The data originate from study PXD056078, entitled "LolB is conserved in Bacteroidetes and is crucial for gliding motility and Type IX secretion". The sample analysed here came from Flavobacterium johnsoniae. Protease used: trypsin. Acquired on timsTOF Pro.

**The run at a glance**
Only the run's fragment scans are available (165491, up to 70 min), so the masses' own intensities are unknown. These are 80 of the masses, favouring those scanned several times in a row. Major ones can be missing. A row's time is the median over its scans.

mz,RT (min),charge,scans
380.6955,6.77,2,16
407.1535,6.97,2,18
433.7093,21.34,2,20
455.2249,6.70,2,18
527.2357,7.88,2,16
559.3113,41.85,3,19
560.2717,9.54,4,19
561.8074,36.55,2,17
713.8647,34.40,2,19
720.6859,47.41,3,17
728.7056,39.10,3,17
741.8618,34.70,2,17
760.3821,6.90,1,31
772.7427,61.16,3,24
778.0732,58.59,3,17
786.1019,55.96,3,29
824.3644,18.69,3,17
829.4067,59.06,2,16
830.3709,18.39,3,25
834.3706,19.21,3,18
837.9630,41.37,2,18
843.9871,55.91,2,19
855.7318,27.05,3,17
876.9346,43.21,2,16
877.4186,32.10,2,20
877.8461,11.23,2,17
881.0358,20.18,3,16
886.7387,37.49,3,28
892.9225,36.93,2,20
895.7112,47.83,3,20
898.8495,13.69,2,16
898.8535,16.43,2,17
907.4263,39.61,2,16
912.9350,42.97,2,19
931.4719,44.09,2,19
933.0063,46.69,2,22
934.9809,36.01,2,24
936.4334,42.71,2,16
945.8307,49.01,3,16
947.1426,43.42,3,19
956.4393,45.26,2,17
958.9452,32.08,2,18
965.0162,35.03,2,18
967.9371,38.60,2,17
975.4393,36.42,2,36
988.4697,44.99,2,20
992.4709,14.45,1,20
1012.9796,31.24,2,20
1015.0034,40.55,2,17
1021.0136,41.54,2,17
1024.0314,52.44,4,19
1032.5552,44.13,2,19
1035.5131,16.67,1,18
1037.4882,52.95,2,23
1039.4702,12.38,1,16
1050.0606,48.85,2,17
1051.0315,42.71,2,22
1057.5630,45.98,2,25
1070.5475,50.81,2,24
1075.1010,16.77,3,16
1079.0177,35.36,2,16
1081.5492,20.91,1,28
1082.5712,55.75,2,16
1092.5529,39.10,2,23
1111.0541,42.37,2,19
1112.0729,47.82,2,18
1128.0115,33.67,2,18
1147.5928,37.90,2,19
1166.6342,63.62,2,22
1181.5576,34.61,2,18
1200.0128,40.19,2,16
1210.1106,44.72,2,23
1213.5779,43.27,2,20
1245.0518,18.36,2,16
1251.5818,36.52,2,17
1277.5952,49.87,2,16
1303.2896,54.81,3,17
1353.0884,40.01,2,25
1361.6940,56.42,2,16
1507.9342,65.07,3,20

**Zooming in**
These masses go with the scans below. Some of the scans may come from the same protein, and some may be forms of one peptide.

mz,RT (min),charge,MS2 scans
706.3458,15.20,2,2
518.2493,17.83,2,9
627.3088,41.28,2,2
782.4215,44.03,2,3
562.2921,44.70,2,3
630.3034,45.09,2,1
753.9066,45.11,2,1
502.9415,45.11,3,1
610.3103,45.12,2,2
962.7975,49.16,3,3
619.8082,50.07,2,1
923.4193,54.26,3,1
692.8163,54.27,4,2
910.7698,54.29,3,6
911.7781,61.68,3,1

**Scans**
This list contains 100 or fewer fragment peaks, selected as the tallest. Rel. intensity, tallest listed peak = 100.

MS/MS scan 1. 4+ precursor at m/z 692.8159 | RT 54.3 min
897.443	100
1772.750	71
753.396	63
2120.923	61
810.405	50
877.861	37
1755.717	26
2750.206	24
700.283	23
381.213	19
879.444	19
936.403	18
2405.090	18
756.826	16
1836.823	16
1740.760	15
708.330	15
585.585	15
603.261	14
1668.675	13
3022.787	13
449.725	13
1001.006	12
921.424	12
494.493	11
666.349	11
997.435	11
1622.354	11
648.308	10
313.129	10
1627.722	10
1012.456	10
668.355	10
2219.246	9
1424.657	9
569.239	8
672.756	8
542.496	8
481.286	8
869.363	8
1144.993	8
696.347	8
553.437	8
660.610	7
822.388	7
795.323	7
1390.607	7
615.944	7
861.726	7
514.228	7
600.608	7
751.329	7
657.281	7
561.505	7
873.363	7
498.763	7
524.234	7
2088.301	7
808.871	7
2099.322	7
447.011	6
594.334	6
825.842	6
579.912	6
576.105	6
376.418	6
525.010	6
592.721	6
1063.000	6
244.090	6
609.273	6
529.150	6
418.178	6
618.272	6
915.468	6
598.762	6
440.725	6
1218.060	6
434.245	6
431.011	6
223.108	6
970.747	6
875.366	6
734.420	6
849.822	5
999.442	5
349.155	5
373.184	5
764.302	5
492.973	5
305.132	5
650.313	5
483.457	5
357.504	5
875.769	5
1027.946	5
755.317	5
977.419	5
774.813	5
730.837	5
Best match: DAFSNLPADDNSLISSSVSGSWVFSK, carrying a calcium ion in place of two protons (+37.947 Da) at an undetermined site
Assignment confidence: 0.40
From: SusC-like TonB-dependent receptor (Fjoh_0403, A5FMY7), if the peptide is right
Identified fragments: y_3 at 381.213, y_5 at 666.349, y_6 at 753.396, y_7 at 810.405, y_8 at 897.443, y_9²⁺ at 498.763, y_19²⁺ at 1012.456, y_20 at 2120.923, y_23²⁺ at 1218.060, b_6 at 648.308, b_17 at 1772.750, y_8-H2O at 879.444, b_16-NH3 at 1668.675, b_17-NH3 at 1755.717, int. FSN at 349.155

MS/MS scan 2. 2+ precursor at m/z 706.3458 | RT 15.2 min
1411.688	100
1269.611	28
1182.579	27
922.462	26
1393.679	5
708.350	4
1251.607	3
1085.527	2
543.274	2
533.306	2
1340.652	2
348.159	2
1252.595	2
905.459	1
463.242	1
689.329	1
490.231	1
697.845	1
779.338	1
Best match: AASPYPYERETK
Assignment confidence: 0.99
From: SusC-like TonB-dependent receptor (Fjoh_0403, A5FMY7)
Identified fragments: y_4 at 533.306, y_7 at 922.462, y_8 at 1085.527, y_8²⁺ at 543.274, y_9 at 1182.579, y_10 at 1269.611, y_11 at 1340.652, b_5 at 490.231, y_10-H2O at 1251.607, y_10-NH3 at 1252.595, precursor at 1411.688, int. SPY at 348.159

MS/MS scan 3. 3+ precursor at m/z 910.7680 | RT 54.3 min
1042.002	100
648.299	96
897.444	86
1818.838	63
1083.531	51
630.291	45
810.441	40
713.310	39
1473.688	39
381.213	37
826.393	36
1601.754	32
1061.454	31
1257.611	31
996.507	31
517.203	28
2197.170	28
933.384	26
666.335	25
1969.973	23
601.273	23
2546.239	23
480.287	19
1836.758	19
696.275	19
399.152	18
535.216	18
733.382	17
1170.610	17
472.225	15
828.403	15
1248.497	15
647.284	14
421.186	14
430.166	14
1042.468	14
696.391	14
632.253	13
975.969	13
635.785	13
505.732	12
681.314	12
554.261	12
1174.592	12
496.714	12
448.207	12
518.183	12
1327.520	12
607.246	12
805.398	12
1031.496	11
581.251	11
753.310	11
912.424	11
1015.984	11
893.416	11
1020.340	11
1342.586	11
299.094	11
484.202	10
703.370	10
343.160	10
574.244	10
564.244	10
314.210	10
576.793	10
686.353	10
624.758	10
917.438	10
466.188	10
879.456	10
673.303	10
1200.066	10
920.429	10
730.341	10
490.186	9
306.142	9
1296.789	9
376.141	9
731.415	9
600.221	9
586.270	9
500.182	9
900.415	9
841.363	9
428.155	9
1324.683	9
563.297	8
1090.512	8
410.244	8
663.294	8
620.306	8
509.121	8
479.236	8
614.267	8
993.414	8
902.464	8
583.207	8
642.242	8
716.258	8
Best match: DAFSNLPADDNSLISSSVSGSWVFSK
Assignment confidence: 0.90
From: SusC-like TonB-dependent receptor (Fjoh_0403, A5FMY7)
Identified fragments: y_3 at 381.213, y_4 at 480.287, y_8 at 897.444, y_9 at 996.507, y_10 at 1083.531, y_12 at 1257.611, y_20²⁺ at 1042.002, b_5 at 535.216, b_6 at 648.299, b_14 at 1473.688, y_11-H2O²⁺ at 576.793, y_12-H2O²⁺ at 620.306, y_14-H2O²⁺ at 733.382, b_5-H2O at 517.203, b_5-NH3 at 518.183, b_6-H2O at 630.291, b_13-H2O at 1342.586, a_3 at 306.142, int. SLI at 314.210, int. PADD at 399.152

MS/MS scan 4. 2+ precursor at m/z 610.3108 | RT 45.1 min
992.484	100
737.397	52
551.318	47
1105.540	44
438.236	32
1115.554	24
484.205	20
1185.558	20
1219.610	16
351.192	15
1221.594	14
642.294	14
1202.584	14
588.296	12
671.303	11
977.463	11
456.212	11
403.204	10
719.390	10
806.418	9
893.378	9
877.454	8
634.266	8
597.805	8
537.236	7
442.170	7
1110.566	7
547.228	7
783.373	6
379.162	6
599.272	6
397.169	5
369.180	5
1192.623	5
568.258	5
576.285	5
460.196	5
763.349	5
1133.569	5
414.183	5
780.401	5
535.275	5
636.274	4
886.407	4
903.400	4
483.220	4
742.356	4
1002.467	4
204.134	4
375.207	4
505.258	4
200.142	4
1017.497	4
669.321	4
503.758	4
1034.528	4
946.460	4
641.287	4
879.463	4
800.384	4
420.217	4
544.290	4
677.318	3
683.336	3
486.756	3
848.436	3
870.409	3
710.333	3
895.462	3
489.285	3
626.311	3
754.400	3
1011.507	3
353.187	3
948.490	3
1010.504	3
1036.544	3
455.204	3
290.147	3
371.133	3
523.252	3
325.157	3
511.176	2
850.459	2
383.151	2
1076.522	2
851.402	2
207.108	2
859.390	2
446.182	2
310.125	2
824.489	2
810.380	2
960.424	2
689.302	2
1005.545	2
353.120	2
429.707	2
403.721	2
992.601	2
Best match: unidentified

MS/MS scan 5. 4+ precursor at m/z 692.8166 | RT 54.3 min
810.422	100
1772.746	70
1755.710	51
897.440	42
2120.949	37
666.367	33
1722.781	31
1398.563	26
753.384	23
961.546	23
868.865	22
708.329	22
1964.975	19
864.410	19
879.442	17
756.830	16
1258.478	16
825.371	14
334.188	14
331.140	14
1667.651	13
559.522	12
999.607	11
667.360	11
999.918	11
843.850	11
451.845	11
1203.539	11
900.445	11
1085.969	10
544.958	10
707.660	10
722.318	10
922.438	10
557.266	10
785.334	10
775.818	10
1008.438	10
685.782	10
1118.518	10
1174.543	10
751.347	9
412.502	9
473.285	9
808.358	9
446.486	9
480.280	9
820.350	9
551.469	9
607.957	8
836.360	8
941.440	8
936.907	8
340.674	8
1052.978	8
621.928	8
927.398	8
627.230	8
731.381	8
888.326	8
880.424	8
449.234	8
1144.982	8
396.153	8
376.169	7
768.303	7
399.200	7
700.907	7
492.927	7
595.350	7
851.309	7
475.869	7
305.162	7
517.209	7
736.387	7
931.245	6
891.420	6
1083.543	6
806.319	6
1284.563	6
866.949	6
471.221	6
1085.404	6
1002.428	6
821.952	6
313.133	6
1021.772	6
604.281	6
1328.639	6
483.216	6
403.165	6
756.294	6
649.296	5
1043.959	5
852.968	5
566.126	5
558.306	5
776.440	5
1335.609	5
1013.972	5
Best match: DAFSNLPADDNSLISSSVSGSWVFSK with a potassium ion in place of a proton (+37.956 Da); the site is not settled
Assignment confidence: 0.40
From: SusC-like TonB-dependent receptor (Fjoh_0403, A5FMY7), if the peptide is right
Identified fragments: y_4 at 480.280, y_5 at 666.367, y_6 at 753.384, y_7 at 810.422, y_8 at 897.440, y_8²⁺ at 449.234, y_10 at 1083.543, y_17²⁺ at 900.445, y_20 at 2120.949, y_22²⁺ at 1174.543, b_13 at 1398.563, b_17 at 1772.746, y_8-H2O at 879.442, y_8-NH3 at 880.424, b_4-H2O at 403.165, b_5-H2O at 517.209, b_17-NH3 at 1755.710, int. GSW at 331.140

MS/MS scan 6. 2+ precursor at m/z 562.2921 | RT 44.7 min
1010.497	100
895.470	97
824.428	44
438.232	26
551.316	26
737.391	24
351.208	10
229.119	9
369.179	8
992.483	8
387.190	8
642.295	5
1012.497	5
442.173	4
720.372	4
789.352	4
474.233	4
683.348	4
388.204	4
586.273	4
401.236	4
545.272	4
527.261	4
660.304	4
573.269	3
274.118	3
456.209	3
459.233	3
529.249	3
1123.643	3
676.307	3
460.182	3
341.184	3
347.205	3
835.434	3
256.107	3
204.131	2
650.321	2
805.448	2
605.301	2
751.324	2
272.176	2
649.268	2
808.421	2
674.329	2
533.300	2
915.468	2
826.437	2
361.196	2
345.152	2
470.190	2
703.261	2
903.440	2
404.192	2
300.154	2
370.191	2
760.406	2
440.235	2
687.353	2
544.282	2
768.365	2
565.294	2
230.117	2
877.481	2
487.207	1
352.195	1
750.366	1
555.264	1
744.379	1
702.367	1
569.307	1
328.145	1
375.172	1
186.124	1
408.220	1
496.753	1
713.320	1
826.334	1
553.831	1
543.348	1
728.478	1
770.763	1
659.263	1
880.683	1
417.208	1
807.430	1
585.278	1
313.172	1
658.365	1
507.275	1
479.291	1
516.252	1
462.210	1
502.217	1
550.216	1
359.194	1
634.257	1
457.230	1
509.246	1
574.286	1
Best match: IDASWLSFGK
Assignment confidence: 0.99
From: SusC-like TonB-dependent receptor (Fjoh_0403, A5FMY7)
Identified fragments: y_2 at 204.131, y_3 at 351.208, y_4 at 438.232, y_5 at 551.316, y_6 at 737.391, y_7 at 824.428, y_8 at 895.470, y_9 at 1010.497, b_2 at 229.119, b_3 at 300.154, b_4 at 387.190, b_5 at 573.269, y_2-H2O at 186.124, y_5-H2O at 533.300, y_6-NH3 at 720.372, y_9-H2O at 992.483, y_9-H2O²⁺ at 496.753, b_4-H2O at 369.179, b_5-H2O at 555.264, a_4 at 359.194, a_5 at 545.272, int. SW-H2O at 256.107, int. SW at 274.118, int. DASW at 460.182, int. SWLS at 474.233

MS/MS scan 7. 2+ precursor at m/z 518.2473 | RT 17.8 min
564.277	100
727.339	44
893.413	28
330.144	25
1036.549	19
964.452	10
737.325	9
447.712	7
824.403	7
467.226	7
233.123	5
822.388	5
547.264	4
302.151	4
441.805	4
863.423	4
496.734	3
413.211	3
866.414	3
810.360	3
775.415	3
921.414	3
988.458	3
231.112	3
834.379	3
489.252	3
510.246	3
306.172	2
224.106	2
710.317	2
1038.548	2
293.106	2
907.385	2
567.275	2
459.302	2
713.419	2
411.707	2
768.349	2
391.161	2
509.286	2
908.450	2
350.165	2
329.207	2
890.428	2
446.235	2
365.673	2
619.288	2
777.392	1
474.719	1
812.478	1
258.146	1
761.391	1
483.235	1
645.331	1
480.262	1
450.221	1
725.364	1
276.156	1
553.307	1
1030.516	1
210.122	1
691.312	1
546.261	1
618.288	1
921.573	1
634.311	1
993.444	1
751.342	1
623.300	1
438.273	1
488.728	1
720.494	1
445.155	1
Best match: AAS(-h2o)PYPYER
Assignment confidence: 0.90
From: SusC-like TonB-dependent receptor (Fjoh_0403, A5FMY7)
Identified fragments: y_3 at 467.226, y_4 at 564.277, y_5 at 727.339, y_6 at 824.403, y_7 at 893.413, y_8 at 964.452, y_4-H2O at 546.261, y_5-NH3 at 710.317, int. S(-h2o)PY at 330.144

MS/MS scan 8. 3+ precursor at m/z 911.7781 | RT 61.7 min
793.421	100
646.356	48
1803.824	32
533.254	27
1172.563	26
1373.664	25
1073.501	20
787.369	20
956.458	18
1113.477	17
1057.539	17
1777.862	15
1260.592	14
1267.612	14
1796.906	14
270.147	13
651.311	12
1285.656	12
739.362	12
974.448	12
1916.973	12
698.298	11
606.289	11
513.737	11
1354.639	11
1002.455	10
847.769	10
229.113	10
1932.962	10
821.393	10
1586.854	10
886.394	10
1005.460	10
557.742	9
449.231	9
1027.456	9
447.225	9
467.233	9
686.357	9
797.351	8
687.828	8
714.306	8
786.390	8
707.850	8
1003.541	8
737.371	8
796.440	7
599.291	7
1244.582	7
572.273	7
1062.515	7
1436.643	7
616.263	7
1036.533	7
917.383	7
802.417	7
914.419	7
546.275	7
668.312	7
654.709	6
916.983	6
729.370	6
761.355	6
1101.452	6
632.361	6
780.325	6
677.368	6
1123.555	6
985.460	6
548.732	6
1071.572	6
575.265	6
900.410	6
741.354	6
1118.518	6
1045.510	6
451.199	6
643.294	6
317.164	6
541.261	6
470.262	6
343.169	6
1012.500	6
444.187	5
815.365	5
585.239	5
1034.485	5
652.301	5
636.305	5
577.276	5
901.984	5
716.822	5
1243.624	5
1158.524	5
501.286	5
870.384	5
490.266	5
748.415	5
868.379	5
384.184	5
Best match: TSVNSYYASASLGFLDTYFIDATAR
Assignment confidence: 0.90
From: SusC-like TonB-dependent receptor (Fjoh_0403, A5FMY7)
Identified fragments: y_6 at 646.356, y_7 at 793.421, y_9 at 1057.539, y_10 at 1172.563, y_11 at 1285.656, b_6 at 652.301, b_7 at 815.365, b_8 at 886.394, b_12 at 1244.582, b_17 at 1777.862, y_11-H2O at 1267.612, y_12-H2O²⁺ at 707.850, b_3-H2O at 270.147, b_4-H2O at 384.184, b_7-H2O at 797.351, b_8-H2O at 868.379, b_10-NH3 at 1027.456, b_11-H2O at 1113.477, a_7 at 787.369, int. FIDA at 447.225

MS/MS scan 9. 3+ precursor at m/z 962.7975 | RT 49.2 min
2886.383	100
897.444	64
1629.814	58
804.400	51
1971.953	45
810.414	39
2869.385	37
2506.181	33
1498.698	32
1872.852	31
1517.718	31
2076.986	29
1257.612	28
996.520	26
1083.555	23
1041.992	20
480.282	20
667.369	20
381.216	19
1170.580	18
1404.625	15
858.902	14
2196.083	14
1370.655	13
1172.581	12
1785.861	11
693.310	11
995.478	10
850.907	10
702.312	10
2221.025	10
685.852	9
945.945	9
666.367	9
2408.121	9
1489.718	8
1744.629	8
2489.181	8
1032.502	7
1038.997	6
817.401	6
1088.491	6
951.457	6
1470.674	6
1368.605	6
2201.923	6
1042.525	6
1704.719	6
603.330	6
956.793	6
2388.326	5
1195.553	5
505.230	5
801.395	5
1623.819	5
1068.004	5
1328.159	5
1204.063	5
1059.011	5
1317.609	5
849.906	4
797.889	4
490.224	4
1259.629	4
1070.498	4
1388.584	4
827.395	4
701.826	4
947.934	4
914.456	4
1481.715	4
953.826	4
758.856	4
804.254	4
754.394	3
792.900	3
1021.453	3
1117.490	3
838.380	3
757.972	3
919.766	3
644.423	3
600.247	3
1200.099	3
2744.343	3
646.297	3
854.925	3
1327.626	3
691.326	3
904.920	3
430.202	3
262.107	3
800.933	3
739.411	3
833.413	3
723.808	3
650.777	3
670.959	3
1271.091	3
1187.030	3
Compared with scan 3, the neutral mass is about 156.09 Da heavier. Shared peaks include scan 3's y_3, y_4, y_8, y_9, y_10, y_12 and y_20²⁺. Moved by the same mass: scan 3's b_6 to 804.400 (b_7 here).
Best match: RDAFSNLPADDNSLISSSVSGSWVFSK
Assignment confidence: 0.99
From: SusC-like TonB-dependent receptor (Fjoh_0403, A5FMY7)
Identified fragments: y_3 at 381.216, y_4 at 480.282, y_5 at 666.367, y_7 at 810.414, y_8 at 897.444, y_9 at 996.520, y_10 at 1083.555, y_11 at 1170.580, y_12 at 1257.612, y_13²⁺ at 685.852, y_20²⁺ at 1041.992, y_21 at 2196.083, b_6 at 691.326, b_7 at 804.400, b_13²⁺ at 702.312, b_14²⁺ at 758.856, b_16²⁺ at 858.902, b_18²⁺ at 945.945, b_19²⁺ at 995.478, b_20 at 2076.986, b_20²⁺ at 1038.997, b_22 at 2221.025, b_23²⁺ at 1204.063, b_24 at 2506.181, b_26²⁺ at 1370.655, b_10-NH3 at 1070.498, b_13-H2O²⁺ at 693.310, b_14-H2O at 1498.698, b_16-H2O²⁺ at 849.906, b_17-H2O at 1785.861, b_18-H2O at 1872.852, b_19-H2O at 1971.953, b_23-NH3²⁺ at 1195.553, b_24-NH3 at 2489.181, precursor-H2O³⁺ at 956.793, precursor at 2886.383

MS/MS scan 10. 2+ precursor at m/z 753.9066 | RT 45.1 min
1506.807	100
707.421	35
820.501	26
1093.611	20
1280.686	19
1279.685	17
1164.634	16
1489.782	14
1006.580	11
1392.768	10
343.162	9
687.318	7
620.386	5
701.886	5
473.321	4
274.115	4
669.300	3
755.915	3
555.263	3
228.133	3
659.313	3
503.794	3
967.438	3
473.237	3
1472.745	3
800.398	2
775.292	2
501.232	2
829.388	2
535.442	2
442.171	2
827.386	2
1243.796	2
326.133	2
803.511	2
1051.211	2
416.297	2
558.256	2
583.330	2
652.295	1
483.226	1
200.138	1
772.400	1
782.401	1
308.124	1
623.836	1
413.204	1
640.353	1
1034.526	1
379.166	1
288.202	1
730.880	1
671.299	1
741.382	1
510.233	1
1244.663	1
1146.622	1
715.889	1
Best match: NIDASWLSFGKLR
Assignment confidence: 0.99
From: SusC-like TonB-dependent receptor (Fjoh_0403, A5FMY7)
Identified fragments: y_2 at 288.202, y_3 at 416.297, y_4 at 473.321, y_5 at 620.386, y_6 at 707.421, y_7 at 820.501, y_8 at 1006.580, y_8²⁺ at 503.794, y_9 at 1093.611, y_10 at 1164.634, y_11 at 1279.685, y_11²⁺ at 640.353, y_12 at 1392.768, b_2 at 228.133, b_3 at 343.162, b_5 at 501.232, b_6 at 687.318, b_7 at 800.398, y_10-H2O at 1146.622, b_3-NH3 at 326.133, b_5-H2O at 483.226, b_6-H2O at 669.300, a_2 at 200.138, a_5 at 473.237, a_6 at 659.313, a_7 at 772.400, precursor at 1506.807, y_11+i at 1280.686

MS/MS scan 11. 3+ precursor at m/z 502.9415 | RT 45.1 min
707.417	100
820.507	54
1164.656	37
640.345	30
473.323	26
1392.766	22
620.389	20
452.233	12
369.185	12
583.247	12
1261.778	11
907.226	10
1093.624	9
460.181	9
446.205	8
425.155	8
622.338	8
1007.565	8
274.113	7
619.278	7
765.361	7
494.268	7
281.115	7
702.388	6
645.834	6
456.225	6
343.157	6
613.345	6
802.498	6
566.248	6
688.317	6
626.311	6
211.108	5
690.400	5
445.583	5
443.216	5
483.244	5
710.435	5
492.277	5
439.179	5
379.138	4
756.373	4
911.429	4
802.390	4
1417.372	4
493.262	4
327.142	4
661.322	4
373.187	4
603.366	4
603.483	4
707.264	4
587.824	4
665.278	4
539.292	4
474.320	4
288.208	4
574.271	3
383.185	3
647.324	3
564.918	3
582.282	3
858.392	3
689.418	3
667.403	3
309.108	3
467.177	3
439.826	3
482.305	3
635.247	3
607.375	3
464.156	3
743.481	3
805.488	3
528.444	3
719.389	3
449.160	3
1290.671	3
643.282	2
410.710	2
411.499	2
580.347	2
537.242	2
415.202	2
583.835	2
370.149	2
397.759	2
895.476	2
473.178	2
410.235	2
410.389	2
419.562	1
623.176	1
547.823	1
Same neutral mass as scan 10, at another charge and at about the same time. Recurring here: scan 10's y_4, y_5, y_6, y_7, y_9, y_10, y_11²⁺ and y_12.
Best match: NIDASWLSFGKLR
Assignment confidence: 0.99
From: SusC-like TonB-dependent receptor (Fjoh_0403, A5FMY7)
Identified fragments: y_2 at 288.208, y_4 at 473.323, y_5 at 620.389, y_6 at 707.417, y_7 at 820.507, y_9 at 1093.624, y_10 at 1164.656, y_11²⁺ at 640.345, y_12 at 1392.766, b_3 at 343.157, y_5-NH3 at 603.366, y_6-H2O at 689.418, y_6-NH3 at 690.400, y_7-H2O at 802.498, b_2-NH3 at 211.108, int. DASW at 460.181

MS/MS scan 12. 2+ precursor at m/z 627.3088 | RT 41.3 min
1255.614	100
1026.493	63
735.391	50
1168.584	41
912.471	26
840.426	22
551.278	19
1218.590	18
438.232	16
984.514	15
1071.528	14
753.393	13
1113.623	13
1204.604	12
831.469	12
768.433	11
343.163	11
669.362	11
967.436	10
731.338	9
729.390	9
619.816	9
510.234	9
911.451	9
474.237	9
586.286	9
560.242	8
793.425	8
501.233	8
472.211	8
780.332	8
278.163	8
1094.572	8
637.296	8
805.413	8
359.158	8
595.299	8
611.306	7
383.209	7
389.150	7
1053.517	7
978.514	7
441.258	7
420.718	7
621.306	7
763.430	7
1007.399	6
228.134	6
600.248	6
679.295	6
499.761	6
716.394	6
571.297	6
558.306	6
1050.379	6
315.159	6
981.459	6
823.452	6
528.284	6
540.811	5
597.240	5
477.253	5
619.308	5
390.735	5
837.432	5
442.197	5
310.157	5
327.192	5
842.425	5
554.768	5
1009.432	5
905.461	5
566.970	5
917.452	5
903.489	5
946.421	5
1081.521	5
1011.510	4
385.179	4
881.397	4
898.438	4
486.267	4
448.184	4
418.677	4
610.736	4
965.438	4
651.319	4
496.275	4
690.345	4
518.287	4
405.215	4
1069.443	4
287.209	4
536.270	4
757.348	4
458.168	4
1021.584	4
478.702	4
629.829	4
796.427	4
Best match: NIDASW(ox)LSFGK
Assignment confidence: 0.45
From: SusC-like TonB-dependent receptor (Fjoh_0403, A5FMY7), if the peptide is right
Identified fragments: y_4 at 438.232, y_6 at 753.393, y_7 at 840.426, y_7²⁺ at 420.718, y_8 at 911.451, y_9 at 1026.493, b_2 at 228.134, b_3 at 343.163, b_5 at 501.233, y_6-H2O at 735.391, int. LSFG at 405.215, int. ASW(ox)L at 474.237

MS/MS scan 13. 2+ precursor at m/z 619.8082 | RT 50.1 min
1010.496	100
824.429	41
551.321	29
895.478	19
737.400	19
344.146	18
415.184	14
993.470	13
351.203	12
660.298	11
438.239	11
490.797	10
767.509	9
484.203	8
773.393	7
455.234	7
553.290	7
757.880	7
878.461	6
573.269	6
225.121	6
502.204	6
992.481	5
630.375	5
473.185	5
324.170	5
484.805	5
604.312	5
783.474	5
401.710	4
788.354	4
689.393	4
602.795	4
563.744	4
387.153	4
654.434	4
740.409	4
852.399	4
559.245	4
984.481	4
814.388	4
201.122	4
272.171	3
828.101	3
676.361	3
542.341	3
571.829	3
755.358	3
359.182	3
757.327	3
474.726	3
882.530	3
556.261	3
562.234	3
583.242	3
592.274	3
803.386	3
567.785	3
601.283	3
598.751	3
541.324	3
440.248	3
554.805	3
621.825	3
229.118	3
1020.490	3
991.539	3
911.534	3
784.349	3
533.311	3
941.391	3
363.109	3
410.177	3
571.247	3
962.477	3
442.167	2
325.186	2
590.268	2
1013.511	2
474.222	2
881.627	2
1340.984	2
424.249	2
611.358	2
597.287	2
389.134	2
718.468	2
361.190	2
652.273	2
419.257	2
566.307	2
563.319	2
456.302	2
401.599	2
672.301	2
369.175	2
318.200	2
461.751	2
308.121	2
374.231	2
Against scan 6, this peptide measures about 115.03 Da heavier. Shared peaks include that scan's y_3, y_4, y_5, y_6, y_7, y_8 and y_9. Moved by the same mass: scan 6's b_2 to 344.146 (b_3 here), b_3 to 415.184 (b_4 here).
Best match: N(deam)IDASWLSFGK
Assignment confidence: 0.95
From: SusC-like TonB-dependent receptor (Fjoh_0403, A5FMY7)
Identified fragments: y_3 at 351.203, y_4 at 438.239, y_5 at 551.321, y_6 at 737.400, y_7 at 824.429, y_8 at 895.478, y_9 at 1010.496, b_2 at 229.118, b_3 at 344.146, b_4 at 415.184, y_5-H2O at 533.311, y_9-H2O at 992.481, y_9-NH3 at 993.470, y_10-H2O²⁺ at 553.290, b_5-H2O at 484.203, b_7-NH3 at 784.349, a_2 at 201.122

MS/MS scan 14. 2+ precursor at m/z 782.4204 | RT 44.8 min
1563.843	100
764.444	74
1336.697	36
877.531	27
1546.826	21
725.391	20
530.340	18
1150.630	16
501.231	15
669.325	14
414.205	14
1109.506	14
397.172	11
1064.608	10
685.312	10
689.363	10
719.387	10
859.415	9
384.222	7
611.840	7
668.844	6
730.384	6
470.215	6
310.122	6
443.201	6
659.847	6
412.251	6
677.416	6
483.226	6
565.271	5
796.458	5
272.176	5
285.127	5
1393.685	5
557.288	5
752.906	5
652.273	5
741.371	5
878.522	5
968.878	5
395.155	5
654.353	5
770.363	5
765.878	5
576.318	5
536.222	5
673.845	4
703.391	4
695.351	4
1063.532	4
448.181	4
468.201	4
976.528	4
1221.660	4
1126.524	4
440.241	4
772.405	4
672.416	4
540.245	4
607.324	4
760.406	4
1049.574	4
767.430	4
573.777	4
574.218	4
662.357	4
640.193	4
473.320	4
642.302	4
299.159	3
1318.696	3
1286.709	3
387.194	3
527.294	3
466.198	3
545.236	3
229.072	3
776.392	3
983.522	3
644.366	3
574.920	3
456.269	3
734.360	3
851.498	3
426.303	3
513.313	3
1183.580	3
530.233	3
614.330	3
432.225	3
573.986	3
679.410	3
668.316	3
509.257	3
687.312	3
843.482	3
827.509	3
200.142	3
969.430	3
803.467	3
Against scan 11, this peptide measures about 57.02 Da heavier. Moved by the same mass: scan 11's y_4 to 530.340, y_5 to 677.416, y_6 to 764.444, y_7 to 877.531, y_9 to 1150.630.
Best match: NIDASWLSFGK(cam)LR
Assignment confidence: 0.70
From: SusC-like TonB-dependent receptor (Fjoh_0403, A5FMY7), if the peptide is right
Identified fragments: y_3 at 473.320, y_4 at 530.340, y_5 at 677.416, y_6 at 764.444, y_7 at 877.531, y_9 at 1150.630, y_10 at 1221.660, y_11 at 1336.697, y_11²⁺ at 668.844, y_12²⁺ at 725.391, b_4 at 414.205, b_5 at 501.231, b_6 at 687.312, b_12²⁺ at 695.351, y_4-NH3 at 513.313, y_11-H2O at 1318.696, y_11-H2O²⁺ at 659.847, b_4-NH3 at 397.172, b_5-H2O at 483.226, a_2 at 200.142

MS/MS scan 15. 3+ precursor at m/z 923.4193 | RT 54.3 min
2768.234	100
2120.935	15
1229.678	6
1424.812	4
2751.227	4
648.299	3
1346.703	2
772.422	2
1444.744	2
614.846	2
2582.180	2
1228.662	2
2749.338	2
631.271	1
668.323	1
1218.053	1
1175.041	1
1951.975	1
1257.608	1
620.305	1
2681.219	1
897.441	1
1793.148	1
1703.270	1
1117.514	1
Best match: DAFSNLPADDNSLISSSVSGSWVFSK with a potassium ion in place of a proton (+37.956 Da); the site is not settled
Assignment confidence: 0.40
From: SusC-like TonB-dependent receptor (Fjoh_0403, A5FMY7), if the peptide is right
Identified fragments: y_8 at 897.441, y_12 at 1257.608, y_20 at 2120.935, y_21²⁺ at 1117.514, y_23²⁺ at 1218.053, y_24 at 2582.180, b_6 at 648.299, y_12-H2O²⁺ at 620.305, b_6-NH3 at 631.271, precursor at 2768.234

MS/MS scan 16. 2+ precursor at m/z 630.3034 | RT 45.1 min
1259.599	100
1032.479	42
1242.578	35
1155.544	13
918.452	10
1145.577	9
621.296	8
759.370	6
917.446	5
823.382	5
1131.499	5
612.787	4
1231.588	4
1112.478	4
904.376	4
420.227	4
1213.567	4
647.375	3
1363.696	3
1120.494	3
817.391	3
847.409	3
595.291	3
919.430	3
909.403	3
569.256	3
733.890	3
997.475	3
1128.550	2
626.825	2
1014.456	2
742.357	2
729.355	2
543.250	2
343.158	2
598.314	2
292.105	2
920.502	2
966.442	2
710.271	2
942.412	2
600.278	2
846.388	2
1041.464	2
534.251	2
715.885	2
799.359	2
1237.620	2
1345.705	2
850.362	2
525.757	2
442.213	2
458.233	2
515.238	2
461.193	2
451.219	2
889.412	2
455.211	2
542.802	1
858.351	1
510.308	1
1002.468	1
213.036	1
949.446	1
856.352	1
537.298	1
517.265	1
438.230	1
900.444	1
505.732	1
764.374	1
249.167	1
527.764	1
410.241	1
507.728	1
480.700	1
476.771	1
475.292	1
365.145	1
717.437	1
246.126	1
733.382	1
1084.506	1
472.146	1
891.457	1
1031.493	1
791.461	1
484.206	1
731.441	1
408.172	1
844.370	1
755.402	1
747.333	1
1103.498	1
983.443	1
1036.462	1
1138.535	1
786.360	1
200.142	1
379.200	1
Best match: no reliable match

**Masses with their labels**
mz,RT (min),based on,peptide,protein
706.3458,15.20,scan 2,AASPYPYERETK,SusC-like TonB-dependent receptor (A5FMY7)
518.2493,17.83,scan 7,AAS(-h2o)PYPYER,SusC-like TonB-dependent receptor (A5FMY7)
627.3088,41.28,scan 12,NIDASW(ox)LSFGK (only a guess),"SusC-like TonB-dependent receptor (A5FMY7), if the peptide is right"
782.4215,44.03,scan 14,NIDASWLSFGK(cam)LR (uncertain),"SusC-like TonB-dependent receptor (A5FMY7), if the peptide is right"
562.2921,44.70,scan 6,IDASWLSFGK,SusC-like TonB-dependent receptor (A5FMY7)
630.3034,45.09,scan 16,unassigned,-
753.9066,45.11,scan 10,NIDASWLSFGKLR,SusC-like TonB-dependent receptor (A5FMY7)
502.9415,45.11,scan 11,NIDASWLSFGKLR,SusC-like TonB-dependent receptor (A5FMY7)
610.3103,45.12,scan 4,unassigned,-
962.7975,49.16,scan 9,RDAFSNLPADDNSLISSSVSGSWVFSK,SusC-like TonB-dependent receptor (A5FMY7)
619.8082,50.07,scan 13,N(deam)IDASWLSFGK,SusC-like TonB-dependent receptor (A5FMY7)
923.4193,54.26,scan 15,"DAFSNLPADDNSLISSSVSGSWVFSK, carrying a potassium ion in place of a proton (+37.956 Da) at an undetermined site (only a guess)","SusC-like TonB-dependent receptor (A5FMY7), if the peptide is right"
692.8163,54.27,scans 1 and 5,"DAFSNLPADDNSLISSSVSGSWVFSK and a calcium ion in place of two protons (+37.947 Da), position not fixed by the fragments (only a guess)","SusC-like TonB-dependent receptor (A5FMY7), if the peptide is right"
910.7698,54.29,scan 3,DAFSNLPADDNSLISSSVSGSWVFSK,SusC-like TonB-dependent receptor (A5FMY7)
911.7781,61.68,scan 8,TSVNSYYASASLGFLDTYFIDATAR,SusC-like TonB-dependent receptor (A5FMY7)

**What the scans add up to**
- Scans 2, 3, 6, 7, 8, 9, 10, 11 and 13: 8 peptides of SusC-like TonB-dependent receptor (Fjoh_0403, A5FMY7). These scans cover residues 619-695 of its 1083 residues. Scans 1, 5, 12, 14 and 15 may belong here too.